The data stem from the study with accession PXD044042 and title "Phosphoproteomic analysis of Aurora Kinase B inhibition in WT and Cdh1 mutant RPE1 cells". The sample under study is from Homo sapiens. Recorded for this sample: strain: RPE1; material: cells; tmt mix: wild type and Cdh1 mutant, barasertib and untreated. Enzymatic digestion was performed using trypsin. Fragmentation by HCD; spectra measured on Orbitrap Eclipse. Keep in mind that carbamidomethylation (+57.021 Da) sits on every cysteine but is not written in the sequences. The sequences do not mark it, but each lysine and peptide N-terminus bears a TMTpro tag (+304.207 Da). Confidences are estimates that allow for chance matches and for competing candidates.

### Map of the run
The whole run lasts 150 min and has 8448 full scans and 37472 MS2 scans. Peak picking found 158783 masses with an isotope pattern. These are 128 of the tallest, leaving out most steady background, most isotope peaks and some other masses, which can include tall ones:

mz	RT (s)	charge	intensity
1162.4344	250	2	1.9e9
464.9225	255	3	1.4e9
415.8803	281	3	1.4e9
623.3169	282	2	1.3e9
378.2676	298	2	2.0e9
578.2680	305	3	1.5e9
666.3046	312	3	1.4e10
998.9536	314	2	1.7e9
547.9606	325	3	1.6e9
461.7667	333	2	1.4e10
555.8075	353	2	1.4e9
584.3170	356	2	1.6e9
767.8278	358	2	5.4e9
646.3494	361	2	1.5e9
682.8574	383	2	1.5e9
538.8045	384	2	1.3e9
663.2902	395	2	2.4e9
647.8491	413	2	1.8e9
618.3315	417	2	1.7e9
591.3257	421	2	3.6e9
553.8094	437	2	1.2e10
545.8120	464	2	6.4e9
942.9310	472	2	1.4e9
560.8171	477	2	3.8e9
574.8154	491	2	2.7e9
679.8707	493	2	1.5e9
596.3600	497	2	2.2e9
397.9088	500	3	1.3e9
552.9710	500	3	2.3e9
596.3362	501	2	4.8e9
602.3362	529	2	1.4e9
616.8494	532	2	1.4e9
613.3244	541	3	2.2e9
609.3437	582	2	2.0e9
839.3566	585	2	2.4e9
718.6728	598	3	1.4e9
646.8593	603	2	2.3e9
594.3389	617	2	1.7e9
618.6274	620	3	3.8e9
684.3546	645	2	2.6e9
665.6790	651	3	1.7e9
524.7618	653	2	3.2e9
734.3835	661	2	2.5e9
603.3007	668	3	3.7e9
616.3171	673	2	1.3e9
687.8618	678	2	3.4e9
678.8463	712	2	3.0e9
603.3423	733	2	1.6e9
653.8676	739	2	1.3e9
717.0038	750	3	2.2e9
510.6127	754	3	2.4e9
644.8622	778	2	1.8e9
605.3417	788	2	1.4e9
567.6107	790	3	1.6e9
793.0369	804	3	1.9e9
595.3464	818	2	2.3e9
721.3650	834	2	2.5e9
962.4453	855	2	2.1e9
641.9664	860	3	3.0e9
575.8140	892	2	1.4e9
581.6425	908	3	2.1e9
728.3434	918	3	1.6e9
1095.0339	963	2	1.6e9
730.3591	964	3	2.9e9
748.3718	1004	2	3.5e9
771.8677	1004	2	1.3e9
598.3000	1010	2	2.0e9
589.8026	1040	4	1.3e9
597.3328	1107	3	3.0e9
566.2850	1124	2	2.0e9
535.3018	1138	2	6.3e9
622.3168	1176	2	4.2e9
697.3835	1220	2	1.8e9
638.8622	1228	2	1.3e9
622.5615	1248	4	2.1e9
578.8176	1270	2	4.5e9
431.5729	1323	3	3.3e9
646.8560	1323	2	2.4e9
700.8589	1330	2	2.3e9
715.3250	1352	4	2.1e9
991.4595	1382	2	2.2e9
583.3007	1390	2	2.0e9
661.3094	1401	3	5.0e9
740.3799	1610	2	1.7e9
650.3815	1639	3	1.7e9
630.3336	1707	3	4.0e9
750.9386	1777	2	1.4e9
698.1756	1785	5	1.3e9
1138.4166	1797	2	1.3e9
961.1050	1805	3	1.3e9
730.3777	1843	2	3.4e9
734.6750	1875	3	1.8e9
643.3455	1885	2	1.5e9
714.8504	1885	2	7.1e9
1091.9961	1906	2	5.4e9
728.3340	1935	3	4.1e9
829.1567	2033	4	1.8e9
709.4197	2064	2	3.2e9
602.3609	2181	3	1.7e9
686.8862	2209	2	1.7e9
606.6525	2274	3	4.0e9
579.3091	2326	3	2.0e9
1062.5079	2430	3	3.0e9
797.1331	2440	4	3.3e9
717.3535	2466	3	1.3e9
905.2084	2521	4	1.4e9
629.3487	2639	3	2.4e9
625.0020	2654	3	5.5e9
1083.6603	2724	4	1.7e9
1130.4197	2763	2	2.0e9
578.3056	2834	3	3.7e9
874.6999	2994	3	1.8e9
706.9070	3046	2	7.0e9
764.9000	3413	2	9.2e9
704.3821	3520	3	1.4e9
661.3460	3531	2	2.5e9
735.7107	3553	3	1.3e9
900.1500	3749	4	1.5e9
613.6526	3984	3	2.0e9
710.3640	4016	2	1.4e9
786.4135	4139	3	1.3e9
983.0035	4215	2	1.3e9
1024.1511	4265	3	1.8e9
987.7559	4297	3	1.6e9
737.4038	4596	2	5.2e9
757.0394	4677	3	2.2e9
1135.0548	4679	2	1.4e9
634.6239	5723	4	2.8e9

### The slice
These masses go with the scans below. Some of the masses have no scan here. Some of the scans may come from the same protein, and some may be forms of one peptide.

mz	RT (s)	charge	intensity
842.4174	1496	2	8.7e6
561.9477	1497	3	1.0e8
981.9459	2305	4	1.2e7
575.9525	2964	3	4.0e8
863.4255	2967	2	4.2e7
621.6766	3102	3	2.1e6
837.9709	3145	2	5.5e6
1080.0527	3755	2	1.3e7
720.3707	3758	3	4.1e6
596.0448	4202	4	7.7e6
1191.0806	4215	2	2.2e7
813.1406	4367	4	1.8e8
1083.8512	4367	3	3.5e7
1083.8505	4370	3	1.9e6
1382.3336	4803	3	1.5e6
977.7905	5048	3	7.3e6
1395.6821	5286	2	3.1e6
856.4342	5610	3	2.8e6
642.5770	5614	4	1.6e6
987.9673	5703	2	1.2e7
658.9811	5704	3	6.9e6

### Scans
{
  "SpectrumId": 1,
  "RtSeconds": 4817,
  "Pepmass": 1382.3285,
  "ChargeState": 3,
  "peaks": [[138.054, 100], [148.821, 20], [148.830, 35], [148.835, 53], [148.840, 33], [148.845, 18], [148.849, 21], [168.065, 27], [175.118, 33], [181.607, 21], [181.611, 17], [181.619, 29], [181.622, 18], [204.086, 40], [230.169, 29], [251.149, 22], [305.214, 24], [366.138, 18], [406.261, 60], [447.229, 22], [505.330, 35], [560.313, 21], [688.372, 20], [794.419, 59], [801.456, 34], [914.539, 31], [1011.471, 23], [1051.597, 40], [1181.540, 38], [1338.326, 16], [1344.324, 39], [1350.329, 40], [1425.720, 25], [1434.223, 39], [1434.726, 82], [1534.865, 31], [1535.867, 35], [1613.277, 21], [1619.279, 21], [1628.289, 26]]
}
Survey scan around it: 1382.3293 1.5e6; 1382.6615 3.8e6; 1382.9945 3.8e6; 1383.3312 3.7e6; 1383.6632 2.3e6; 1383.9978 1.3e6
Candidate: TVSSDGCST[+79.9663]PSREEGGCSLASTPATTLHLLQLSGQR (about even, 45%) / TVSSDGCS[+79.9663]TPSREEGGCSLASTPATTLHLLQLSGQR (less likely, 15%) / TVSSDGCSTPSREEGGCSLAST[+79.9663]PATTLHLLQLSGQR (less likely, 10%) / TVSSDGCSTPSREEGGCS[+79.9663]LASTPATTLHLLQLSGQR (less likely, 5%)
Assigned peaks under the best match: y1+ = 175.118, y4+ = 447.229, y5+ = 560.313, y6+ = 688.372, y7+ = 801.456, y8+ = 914.539, y9+ = 1051.597, y14+ = 1534.865, b1+ = 406.261, b2+ = 505.330, b5+ = 794.419, b7+ = 1011.471, b9-H3PO4+ = 1181.540, cleaved tag = 305.214, y14+ isotope = 1535.867

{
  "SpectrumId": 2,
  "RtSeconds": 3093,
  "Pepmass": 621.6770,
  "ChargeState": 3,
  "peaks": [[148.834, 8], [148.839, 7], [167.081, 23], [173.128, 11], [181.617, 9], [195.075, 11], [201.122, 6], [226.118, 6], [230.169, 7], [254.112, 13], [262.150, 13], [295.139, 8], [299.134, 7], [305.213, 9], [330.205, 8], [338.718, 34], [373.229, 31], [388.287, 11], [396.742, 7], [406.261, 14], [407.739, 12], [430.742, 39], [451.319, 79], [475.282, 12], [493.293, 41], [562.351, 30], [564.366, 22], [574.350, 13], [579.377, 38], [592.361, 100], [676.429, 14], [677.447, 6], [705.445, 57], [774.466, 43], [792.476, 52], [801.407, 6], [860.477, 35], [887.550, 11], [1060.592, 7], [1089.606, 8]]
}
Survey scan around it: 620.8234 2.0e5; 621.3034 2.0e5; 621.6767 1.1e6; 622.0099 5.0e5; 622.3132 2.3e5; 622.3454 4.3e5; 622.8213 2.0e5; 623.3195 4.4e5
Candidate: TSVISIDS[+79.9663]PQK (almost certain, 99%)
Assigned peaks: y1+ = 451.319, y2+ = 579.377, y3+ = 676.429, y3++ = 338.718, b1+ = 406.261, b2+ = 493.293, b3+ = 592.361, b4+ = 705.445, b5+ = 792.476, y2-NH3+ = 562.351, y3-NH3++ = 330.205, y4-H3PO4++ = 373.229, y5-H3PO4+ = 860.477, y5-H3PO4++ = 430.742, y7-H3PO4+ = 1060.592, b2-H2O+ = 475.282, b3-H2O+ = 574.350, b5-H2O+ = 774.466, b6-H2O+ = 887.550, b8-H3PO4+ = 1089.606, a3+ = 564.366, a4+ = 677.447, IS-CO internal = 173.128, IS internal = 201.122, PQ internal = 226.118, cleaved tag = 305.213

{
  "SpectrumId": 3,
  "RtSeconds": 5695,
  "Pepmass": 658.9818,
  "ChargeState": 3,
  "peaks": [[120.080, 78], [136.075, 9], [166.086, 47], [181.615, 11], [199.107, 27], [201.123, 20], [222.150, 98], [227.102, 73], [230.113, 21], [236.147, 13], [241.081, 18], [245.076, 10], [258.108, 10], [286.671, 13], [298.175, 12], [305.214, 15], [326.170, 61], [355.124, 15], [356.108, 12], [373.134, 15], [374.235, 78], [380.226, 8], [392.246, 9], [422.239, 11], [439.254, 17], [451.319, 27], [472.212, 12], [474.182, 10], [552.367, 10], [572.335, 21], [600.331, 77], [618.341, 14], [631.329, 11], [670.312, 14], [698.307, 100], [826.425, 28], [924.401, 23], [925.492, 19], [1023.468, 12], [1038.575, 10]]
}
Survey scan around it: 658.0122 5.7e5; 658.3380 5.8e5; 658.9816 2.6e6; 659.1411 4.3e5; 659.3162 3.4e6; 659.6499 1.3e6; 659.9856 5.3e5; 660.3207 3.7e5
Candidate: S[+79.9663]PEPEVLSTQEDLF (highly likely, 90%)
Assigned peaks: y1+ = 166.086, b1+ = 472.212, b3+ = 698.307, b5+ = 924.401, b6+ = 1023.468, b3-H3PO4+ = 600.331, b5-H3PO4+ = 826.425, b6-H3PO4+ = 925.492, b7-H3PO4+ = 1038.575, a3+ = 670.312, PEV internal = 326.170, QED-H2O internal = 355.124, QED internal = 373.134, PEVL internal = 439.254, TQED internal = 474.182, imm F = 120.080, cleaved tag = 305.214

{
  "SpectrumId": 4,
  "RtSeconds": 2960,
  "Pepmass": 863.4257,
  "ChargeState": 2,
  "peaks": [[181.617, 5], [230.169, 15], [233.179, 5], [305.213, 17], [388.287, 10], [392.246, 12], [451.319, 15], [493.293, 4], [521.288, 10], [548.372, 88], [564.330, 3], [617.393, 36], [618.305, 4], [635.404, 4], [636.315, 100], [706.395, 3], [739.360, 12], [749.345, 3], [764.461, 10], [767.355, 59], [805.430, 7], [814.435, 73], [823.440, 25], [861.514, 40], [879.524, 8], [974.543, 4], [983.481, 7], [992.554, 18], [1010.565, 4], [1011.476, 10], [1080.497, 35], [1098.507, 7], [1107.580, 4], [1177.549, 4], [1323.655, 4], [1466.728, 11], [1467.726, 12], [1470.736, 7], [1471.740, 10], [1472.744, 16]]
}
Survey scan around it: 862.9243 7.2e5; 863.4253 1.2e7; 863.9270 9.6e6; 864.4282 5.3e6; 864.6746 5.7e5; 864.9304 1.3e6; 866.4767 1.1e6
Candidate: SEDMPFS[+79.9663]PK (almost certain, 99%)
Assigned peaks: y1+ = 451.319, y2+ = 548.372, b1+ = 392.246, b2+ = 521.288, b3+ = 636.315, b4+ = 767.355, b6+ = 1011.476, y3-H3PO4+ = 617.393, y4-H3PO4+ = 764.461, y5-H3PO4+ = 861.514, y6-H3PO4+ = 992.554, y7-H3PO4+ = 1107.580, b3-H2O+ = 618.305, b4-H2O+ = 749.345, b7-H3PO4+ = 1080.497, b8-H3PO4+ = 1177.549, a2+ = 493.293, a4+ = 739.360, a6+ = 983.481, precursor-H3PO4++ = 814.435, cleaved tag = 305.213

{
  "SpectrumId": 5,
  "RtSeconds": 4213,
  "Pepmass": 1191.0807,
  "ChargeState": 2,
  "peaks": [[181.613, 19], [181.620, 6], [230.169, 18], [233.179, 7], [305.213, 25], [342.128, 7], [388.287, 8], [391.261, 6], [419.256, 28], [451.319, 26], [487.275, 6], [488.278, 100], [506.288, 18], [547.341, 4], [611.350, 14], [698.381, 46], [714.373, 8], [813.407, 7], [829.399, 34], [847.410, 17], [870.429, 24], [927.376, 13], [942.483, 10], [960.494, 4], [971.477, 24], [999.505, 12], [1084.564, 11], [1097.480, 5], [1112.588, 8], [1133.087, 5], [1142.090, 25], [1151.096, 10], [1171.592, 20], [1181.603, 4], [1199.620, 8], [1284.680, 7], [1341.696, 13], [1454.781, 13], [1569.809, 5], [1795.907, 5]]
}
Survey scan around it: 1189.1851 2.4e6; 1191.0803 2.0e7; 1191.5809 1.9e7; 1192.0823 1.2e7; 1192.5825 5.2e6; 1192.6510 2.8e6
Candidate: NS[+79.9663]PEDLGLSLTGDSCK (almost certain, 99%)
Assigned peaks: y1+ = 451.319, y2+ = 611.350, y3+ = 698.381, y4+ = 813.407, y5+ = 870.429, y6+ = 971.477, y7+ = 1084.564, y8+ = 1171.592, y9+ = 1284.680, y10+ = 1341.696, y11+ = 1454.781, y12+ = 1569.809, y14+ = 1795.907, b1+ = 419.256, b5+ = 927.376, b7+ = 1097.480, b2-H3PO4+ = 488.278, b4-H3PO4+ = 714.373, b5-H3PO4+ = 829.399, b6-H3PO4+ = 942.483, b7-H3PO4+ = 999.505, b8-H3PO4+ = 1112.588, b9-H3PO4+ = 1199.620, a1+ = 391.261, precursor-H3PO4++ = 1142.090, PED internal = 342.128, cleaved tag = 305.213

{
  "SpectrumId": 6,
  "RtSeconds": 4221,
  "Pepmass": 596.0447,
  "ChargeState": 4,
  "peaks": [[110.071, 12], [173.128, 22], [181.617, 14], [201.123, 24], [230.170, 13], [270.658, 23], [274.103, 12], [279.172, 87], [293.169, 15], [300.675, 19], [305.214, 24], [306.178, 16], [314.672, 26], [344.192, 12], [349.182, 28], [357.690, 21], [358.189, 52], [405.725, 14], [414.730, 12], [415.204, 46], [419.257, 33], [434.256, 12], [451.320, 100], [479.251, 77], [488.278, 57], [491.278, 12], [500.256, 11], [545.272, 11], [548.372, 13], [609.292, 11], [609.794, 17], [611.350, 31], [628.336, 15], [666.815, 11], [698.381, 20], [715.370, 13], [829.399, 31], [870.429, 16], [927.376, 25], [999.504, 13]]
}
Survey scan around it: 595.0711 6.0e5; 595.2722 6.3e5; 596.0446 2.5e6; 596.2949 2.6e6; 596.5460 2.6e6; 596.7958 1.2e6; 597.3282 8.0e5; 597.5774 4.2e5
Same neutral mass as scan 5, in a different charge state and at about the same time. Shared peaks include that scan's b1+, b5+, y1+, y2+, y3+ and y5+.
Candidate: NS[+79.9663]PEDLGLSLTGDSCK (almost certain, 99%)
Assigned peaks: y1+ = 451.320, y2+ = 611.350, y2++ = 306.178, y3+ = 698.381, y5+ = 870.429, b1+ = 419.257, b5+ = 927.376, b2-H3PO4+ = 488.278, b5-H3PO4+ = 829.399, b7-H3PO4+ = 999.504, TGD internal = 274.103, cleaved tag = 305.214

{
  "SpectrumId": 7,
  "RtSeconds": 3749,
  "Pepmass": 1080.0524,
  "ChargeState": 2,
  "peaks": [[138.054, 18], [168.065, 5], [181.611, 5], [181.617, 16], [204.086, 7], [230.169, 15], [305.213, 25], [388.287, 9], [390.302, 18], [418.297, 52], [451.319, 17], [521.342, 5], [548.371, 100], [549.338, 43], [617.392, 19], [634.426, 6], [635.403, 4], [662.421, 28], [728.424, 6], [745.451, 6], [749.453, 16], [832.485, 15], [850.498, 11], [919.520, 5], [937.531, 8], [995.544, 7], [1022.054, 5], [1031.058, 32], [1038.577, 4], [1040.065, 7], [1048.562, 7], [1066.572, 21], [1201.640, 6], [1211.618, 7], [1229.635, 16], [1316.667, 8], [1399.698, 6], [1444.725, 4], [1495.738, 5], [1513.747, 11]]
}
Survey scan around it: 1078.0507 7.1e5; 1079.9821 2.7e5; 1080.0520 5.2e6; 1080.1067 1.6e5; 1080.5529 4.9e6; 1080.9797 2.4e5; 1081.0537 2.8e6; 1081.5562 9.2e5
Candidate: LMLSTSEYSQS[+79.9663]PK (almost certain, 99%)
Assigned peaks: y1+ = 451.319, y2+ = 548.371, b1+ = 418.297, b2+ = 549.338, b3+ = 662.421, b4+ = 749.453, b5+ = 850.498, b6+ = 937.531, b7+ = 1066.572, b8+ = 1229.635, b9+ = 1316.667, b10+ = 1444.725, y3-H3PO4+ = 617.392, y4-H3PO4+ = 745.451, y6-H3PO4+ = 995.544, y10-H3PO4+ = 1399.698, b5-H2O+ = 832.485, b6-H2O+ = 919.520, b7-H2O+ = 1048.562, b8-H2O+ = 1211.618, b11-H3PO4+ = 1513.747, a1+ = 390.302, a2+ = 521.342, a3+ = 634.426, a7+ = 1038.577, a8+ = 1201.640, precursor-H3PO4++ = 1031.058, cleaved tag = 305.213

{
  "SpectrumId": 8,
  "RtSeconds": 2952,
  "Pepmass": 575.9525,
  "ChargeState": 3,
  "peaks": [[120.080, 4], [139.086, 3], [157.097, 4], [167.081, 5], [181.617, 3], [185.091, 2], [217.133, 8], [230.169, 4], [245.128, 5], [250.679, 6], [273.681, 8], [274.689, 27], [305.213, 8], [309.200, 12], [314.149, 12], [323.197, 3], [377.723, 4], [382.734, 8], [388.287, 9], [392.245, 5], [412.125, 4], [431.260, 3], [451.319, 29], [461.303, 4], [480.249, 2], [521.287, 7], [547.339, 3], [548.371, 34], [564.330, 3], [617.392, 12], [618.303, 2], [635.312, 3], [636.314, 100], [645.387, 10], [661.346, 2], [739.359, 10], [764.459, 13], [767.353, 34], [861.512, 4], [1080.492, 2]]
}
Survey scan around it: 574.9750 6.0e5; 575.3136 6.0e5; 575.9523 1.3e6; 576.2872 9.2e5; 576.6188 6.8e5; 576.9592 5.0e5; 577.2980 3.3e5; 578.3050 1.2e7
Same neutral mass as scan 4, in a different charge state and at about the same time. Recurring here: scan 4's b1+, b2+, b3+, b4+, y1+ and y2+.
Candidate: SEDMPFS[+79.9663]PK (almost certain, 99%)
Assigned peaks: y1+ = 451.319, y2+ = 548.371, y2++ = 274.689, y5++ = 480.249, b1+ = 392.245, b2+ = 521.287, b3+ = 636.314, b4+ = 767.353, y3-H3PO4+ = 617.392, y3-H3PO4++ = 309.200, y4-H3PO4+ = 764.459, y4-H3PO4++ = 382.734, y5-H3PO4+ = 861.512, y5-H3PO4++ = 431.260, b3-H2O+ = 618.303, b7-H3PO4+ = 1080.492, a4+ = 739.359, PF-CO internal = 217.133, PF internal = 245.128, PFS[+79.9663] internal = 412.125, imm F = 120.080, cleaved tag = 305.213

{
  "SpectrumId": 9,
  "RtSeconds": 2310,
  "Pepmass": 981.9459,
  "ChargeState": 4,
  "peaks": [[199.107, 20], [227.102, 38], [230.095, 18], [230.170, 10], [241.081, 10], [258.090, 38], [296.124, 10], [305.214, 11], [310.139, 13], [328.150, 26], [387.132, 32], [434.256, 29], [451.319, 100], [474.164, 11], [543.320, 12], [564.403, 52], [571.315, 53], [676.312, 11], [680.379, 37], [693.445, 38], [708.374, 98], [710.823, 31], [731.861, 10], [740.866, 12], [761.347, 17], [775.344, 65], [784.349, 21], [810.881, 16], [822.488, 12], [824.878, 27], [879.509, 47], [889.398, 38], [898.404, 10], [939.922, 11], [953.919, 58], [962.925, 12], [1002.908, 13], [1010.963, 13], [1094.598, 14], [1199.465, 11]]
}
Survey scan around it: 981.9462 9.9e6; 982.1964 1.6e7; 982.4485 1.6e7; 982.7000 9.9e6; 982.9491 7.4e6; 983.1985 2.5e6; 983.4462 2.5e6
Candidate: EHHPEEGSSGS[+79.9663]EVEEIPETPCESQGEELK (more likely than not, 65%) / EHHPEEGS[+79.9663]SGSEVEEIPETPCESQGEELK (less likely, 15%) / EHHPEEGSS[+79.9663]GSEVEEIPETPCESQGEELK (less likely, 15%)
Assigned peaks under the best match: y1+ = 451.319, y2+ = 564.403, y3+ = 693.445, y4+ = 822.488, y5+ = 879.509, y7+ = 1094.598, y10++ = 740.866, b1+ = 434.256, b2+ = 571.315, b3+ = 708.374, b10++ = 676.312, b15++ = 1002.908, y10-H2O++ = 731.861, b11-H3PO4++ = 710.823, b12-H3PO4++ = 775.344, b13-H3PO4++ = 824.878, b14-H3PO4++ = 889.398, b15-H3PO4++ = 953.919, a2+ = 543.320, a3+ = 680.379, TP internal = 199.107, PE internal = 227.102, PC-CO internal = 230.095, PC internal = 258.090, PET-H2O internal = 310.139, PET internal = 328.150, PCE internal = 387.132, PCES internal = 474.164, cleaved tag = 305.214

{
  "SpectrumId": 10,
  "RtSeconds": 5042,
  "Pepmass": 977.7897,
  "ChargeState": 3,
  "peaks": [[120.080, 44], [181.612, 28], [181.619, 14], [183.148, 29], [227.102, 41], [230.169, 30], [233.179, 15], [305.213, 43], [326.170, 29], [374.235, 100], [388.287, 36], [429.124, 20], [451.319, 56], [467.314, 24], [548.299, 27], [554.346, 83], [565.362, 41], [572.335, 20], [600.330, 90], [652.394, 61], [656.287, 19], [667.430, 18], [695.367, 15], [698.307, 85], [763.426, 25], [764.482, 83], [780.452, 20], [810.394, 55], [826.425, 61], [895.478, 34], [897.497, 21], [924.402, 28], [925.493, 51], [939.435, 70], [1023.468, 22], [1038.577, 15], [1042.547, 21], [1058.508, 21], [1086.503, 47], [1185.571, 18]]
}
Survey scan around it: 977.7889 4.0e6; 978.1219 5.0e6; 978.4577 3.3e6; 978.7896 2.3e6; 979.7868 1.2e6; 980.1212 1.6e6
Compared with scan 3, this peptide measures about 956.42 Da heavier. The peaks in common include scan 3's b3+, b5+ and b6+.
Candidate: S[+79.9663]PEPEVLS[+79.9663]TQEDLFDQSNK (more likely than not, 75%) / S[+79.9663]PEPEVLST[+79.9663]QEDLFDQSNK (less likely, 25%)
Assigned peaks under the best match: y1+ = 451.319, y2+ = 565.362, y3+ = 652.394, y4+ = 780.452, y5+ = 895.478, y6+ = 1042.547, b3+ = 698.307, b5+ = 924.402, b6+ = 1023.468, y4-NH3+ = 763.426, b3-H3PO4+ = 600.330, b5-H3PO4+ = 826.425, b6-H3PO4+ = 925.493, b7-H3PO4+ = 1038.577, PE internal = 227.102, PEV internal = 326.170, imm F = 120.080, cleaved tag = 305.213

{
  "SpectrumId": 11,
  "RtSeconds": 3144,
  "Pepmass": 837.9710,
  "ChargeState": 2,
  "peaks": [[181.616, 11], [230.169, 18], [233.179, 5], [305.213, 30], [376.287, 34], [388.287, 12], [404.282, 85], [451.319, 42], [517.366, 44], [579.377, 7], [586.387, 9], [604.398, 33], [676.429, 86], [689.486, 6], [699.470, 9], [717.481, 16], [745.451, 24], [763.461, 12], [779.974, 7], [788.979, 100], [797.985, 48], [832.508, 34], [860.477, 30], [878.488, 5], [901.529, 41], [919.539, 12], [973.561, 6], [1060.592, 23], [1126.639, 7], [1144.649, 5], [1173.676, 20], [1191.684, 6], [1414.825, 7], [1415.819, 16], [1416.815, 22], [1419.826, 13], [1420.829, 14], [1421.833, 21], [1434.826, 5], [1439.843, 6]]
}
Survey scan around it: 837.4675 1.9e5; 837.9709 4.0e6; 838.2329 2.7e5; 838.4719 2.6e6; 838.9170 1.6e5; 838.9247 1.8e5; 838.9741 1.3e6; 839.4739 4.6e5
Relative to scan 2, the neutral mass is about 188.08 Da lighter. Recurring here: that scan's y1+, y2+ and y3+. Moved by the same mass: that scan's b3+ to 404.282 (b1+ here), b4+ to 517.366 (b2+ here), b5+ to 604.398 (b3+ here).
Candidate: VISIDS[+79.9663]PQK (almost certain, 99%)
Assigned peaks: y1+ = 451.319, y2+ = 579.377, y3+ = 676.429, b1+ = 404.282, b2+ = 517.366, b3+ = 604.398, b4+ = 717.481, b5+ = 832.508, y4-H3PO4+ = 745.451, y5-H3PO4+ = 860.477, y6-H3PO4+ = 973.561, y7-H3PO4+ = 1060.592, y8-H3PO4+ = 1173.676, b3-H2O+ = 586.387, b4-H2O+ = 699.470, b6-H3PO4+ = 901.529, b8-H3PO4+ = 1126.639, a1+ = 376.287, a4+ = 689.486, precursor-H3PO4++ = 788.979, cleaved tag = 305.213

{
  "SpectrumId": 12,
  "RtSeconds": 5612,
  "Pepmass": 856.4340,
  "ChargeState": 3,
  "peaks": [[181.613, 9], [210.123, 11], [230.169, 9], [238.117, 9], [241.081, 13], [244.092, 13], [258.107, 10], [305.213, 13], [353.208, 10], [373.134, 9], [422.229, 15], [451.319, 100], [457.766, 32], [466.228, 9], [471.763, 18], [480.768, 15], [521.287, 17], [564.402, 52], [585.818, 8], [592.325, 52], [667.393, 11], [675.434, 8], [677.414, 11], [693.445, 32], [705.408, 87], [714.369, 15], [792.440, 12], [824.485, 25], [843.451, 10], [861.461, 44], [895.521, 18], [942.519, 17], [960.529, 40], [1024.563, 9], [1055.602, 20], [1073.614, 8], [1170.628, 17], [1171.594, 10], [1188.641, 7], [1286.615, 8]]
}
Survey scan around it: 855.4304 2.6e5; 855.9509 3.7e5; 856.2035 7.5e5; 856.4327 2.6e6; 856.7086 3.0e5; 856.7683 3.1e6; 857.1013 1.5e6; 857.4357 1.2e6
Candidate: SEALSS[+79.9663]VLDQEEAMEIK (almost certain, 98%)
Assigned peaks: y1+ = 451.319, y2+ = 564.402, y3+ = 693.445, y4+ = 824.485, y5+ = 895.521, y6+ = 1024.563, b2+ = 521.287, b3+ = 592.325, b4+ = 705.408, b5+ = 792.440, b8+ = 1171.594, b9+ = 1286.615, y3-H2O+ = 675.434, b6-H3PO4+ = 861.461, b7-H3PO4+ = 960.529, b8-H3PO4+ = 1073.614, b9-H3PO4+ = 1188.641, a4+ = 677.414, DQ internal = 244.092, QE internal = 258.107, DQE internal = 373.134, cleaved tag = 305.213

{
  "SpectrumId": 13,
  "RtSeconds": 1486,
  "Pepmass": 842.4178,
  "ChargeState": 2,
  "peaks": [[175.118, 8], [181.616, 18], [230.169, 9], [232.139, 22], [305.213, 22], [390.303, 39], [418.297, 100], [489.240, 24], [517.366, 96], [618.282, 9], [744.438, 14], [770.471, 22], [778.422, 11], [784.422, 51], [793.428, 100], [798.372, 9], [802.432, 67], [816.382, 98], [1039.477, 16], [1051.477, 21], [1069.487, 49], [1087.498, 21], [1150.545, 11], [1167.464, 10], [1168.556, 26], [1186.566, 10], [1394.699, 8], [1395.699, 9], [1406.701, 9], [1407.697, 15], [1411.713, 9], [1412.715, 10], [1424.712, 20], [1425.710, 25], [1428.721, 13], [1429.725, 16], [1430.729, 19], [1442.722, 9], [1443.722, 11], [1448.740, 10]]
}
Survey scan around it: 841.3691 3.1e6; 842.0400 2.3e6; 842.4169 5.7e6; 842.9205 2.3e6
Candidate: IVPSS[+79.9663]PTEQEGR (highly likely, 90%) / IVPS[+79.9663]SPTEQEGR (less likely, 5%)
Assigned peaks under the best match: y1+ = 175.118, y2+ = 232.139, y4+ = 489.240, y5+ = 618.282, y7+ = 816.382, y10+ = 1167.464, b1+ = 418.297, b2+ = 517.366, y7-H2O+ = 798.372, y10-H3PO4+ = 1069.487, y11-H3PO4+ = 1168.556, b5-H3PO4+ = 770.471, a1+ = 390.303, precursor-H3PO4++ = 793.428, cleaved tag = 305.213

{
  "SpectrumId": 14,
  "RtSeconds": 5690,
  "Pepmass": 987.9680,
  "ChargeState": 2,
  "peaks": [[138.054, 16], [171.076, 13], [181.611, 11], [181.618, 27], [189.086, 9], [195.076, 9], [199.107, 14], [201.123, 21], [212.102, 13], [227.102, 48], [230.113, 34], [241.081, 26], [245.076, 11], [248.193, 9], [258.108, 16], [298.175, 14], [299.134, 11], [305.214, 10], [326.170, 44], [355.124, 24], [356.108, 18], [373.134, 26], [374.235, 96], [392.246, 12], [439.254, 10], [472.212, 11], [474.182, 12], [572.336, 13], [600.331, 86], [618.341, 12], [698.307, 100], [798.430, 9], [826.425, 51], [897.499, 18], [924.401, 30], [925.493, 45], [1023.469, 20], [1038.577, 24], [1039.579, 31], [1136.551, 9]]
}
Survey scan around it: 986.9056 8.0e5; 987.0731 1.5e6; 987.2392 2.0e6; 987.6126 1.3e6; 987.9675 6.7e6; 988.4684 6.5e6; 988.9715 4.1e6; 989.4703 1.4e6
Same neutral mass as scan 3, in a different charge state and at about the same time. Recurring here: that scan's b1+, b3+, b5+ and b6+.
Candidate: S[+79.9663]PEPEVLSTQEDLF (highly likely, 90%)
Assigned peaks: b1+ = 472.212, b3+ = 698.307, b5+ = 924.401, b6+ = 1023.469, b7+ = 1136.551, b3-H3PO4+ = 600.331, b5-H3PO4+ = 826.425, b6-H3PO4+ = 925.493, b7-H3PO4+ = 1038.577, PEV internal = 326.170, QED-H2O internal = 355.124, QED internal = 373.134, PEVL internal = 439.254, TQED internal = 474.182, cleaved tag = 305.214, b7-H3PO4+ isotope = 1039.579

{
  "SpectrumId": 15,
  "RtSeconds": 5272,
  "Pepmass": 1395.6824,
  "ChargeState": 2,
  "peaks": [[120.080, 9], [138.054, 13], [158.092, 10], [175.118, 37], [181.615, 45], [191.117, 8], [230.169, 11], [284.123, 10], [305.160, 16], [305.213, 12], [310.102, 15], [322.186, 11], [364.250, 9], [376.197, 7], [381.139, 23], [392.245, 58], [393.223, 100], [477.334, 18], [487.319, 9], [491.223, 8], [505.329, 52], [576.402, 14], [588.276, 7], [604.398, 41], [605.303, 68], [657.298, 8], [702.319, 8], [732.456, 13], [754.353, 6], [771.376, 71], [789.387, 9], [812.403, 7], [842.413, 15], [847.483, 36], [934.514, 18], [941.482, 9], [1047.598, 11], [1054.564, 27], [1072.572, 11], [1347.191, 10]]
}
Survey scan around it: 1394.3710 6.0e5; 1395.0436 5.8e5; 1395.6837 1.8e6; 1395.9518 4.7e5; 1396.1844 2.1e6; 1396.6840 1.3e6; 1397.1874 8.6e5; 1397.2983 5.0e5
Candidate: SLVQDSLSTNSSDLVAPS[+79.9663]PDAFR (almost certain, 99%)
Assigned peaks: y1+ = 175.118, y2+ = 322.186, y3+ = 393.223, y5+ = 605.303, b1+ = 392.245, b2+ = 505.329, b3+ = 604.398, b4+ = 732.456, b5+ = 847.483, b6+ = 934.514, b7+ = 1047.598, y1-NH3+ = 158.092, y2-NH3+ = 305.160, y3-NH3+ = 376.197, y4-NH3+ = 491.223, y5-NH3+ = 588.276, y7-H3PO4+ = 771.376, y8-H3PO4+ = 842.413, y9-H3PO4+ = 941.482, y10-H3PO4+ = 1054.564, b2-H2O+ = 487.319, a1+ = 364.250, a2+ = 477.334, a3+ = 576.402, PDA internal = 284.123, imm F = 120.080, cleaved tag = 305.213

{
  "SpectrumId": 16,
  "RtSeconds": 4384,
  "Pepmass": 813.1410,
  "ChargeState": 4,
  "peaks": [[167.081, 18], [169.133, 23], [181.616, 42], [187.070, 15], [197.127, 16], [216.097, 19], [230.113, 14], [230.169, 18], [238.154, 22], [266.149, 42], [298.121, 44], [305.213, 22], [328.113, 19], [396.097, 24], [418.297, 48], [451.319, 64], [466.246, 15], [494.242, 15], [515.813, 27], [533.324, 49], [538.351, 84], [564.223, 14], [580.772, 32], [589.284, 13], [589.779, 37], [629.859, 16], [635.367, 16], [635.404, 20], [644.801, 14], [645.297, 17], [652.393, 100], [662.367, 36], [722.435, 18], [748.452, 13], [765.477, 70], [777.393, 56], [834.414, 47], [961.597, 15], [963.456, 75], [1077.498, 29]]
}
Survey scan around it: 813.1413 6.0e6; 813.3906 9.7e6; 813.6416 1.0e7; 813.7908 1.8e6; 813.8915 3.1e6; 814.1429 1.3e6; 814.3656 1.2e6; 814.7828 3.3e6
Candidate: IDEDGENTQIEDTEPMS[+79.9663]PVLNSK (highly likely, 95%)
Assigned peaks: y1+ = 451.319, y2+ = 538.351, y3+ = 652.393, y4+ = 765.477, y6+ = 961.597, b1+ = 418.297, b2+ = 533.324, b3+ = 662.367, b4+ = 777.393, b5+ = 834.414, b6+ = 963.456, b7+ = 1077.498, y3-NH3+ = 635.367, y4-NH3+ = 748.452, y7-H3PO4++ = 515.813, y9-H3PO4++ = 629.859, PV-CO internal = 169.133, GE internal = 187.070, PV internal = 197.127, NT internal = 216.097, TQ internal = 230.113, PMS[+79.9663] internal = 396.097, cleaved tag = 305.213

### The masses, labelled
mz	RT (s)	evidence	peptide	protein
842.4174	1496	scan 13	IVPSS[+79.9663]PTEQEGR (site uncertain)	TP53BP1
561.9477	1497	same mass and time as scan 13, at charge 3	IVPSS[+79.9663]PTEQEGR (site uncertain)	TP53BP1
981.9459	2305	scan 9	EHHPEEGSSGS[+79.9663]EVEEIPETPCESQGEELK (site uncertain)	TP53BP1
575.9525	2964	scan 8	SEDMPFS[+79.9663]PK	TP53BP1
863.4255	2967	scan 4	SEDMPFS[+79.9663]PK	TP53BP1
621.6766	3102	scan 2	TSVISIDS[+79.9663]PQK	TP53BP1
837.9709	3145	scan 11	VISIDS[+79.9663]PQK	TP53BP1
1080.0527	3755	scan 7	LMLSTSEYSQS[+79.9663]PK	TP53BP1
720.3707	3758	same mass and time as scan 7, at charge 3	LMLSTSEYSQS[+79.9663]PK	TP53BP1
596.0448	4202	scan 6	NS[+79.9663]PEDLGLSLTGDSCK	TP53BP1
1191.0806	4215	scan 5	NS[+79.9663]PEDLGLSLTGDSCK	TP53BP1
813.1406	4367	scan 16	IDEDGENTQIEDTEPMS[+79.9663]PVLNSK	TP53BP1
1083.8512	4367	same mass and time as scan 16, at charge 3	IDEDGENTQIEDTEPMS[+79.9663]PVLNSK	TP53BP1
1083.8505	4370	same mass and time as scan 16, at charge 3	IDEDGENTQIEDTEPMS[+79.9663]PVLNSK	TP53BP1
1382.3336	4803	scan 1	TVSSDGCST[+79.9663]PSREEGGCSLASTPATTLHLLQLSGQR (only a guess)	TP53BP1, if the peptide is right
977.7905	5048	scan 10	S[+79.9663]PEPEVLS[+79.9663]TQEDLFDQSNK (site uncertain)	TP53BP1
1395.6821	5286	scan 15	SLVQDSLSTNSSDLVAPS[+79.9663]PDAFR	TP53BP1
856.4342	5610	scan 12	SEALSS[+79.9663]VLDQEEAMEIK	TP53BP1
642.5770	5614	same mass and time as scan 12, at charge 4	SEALSS[+79.9663]VLDQEEAMEIK	TP53BP1
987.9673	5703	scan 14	S[+79.9663]PEPEVLSTQEDLF	TP53BP1
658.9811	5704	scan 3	S[+79.9663]PEPEVLSTQEDLF	TP53BP1

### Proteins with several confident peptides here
- Scans 2, 3, 4, 5, 6, 7, 8, 9, 10, 11, 12, 13, 14, 15 and 16: 12 peptides of TP53-binding protein 1 (TP53BP1, Q12888). These scans cover residues 259-267, 294-312, 349-371, 376-387, 499-527, 536-558, 635-680 and 720-730 of its 1972 residues. Scan 1 may belong here too.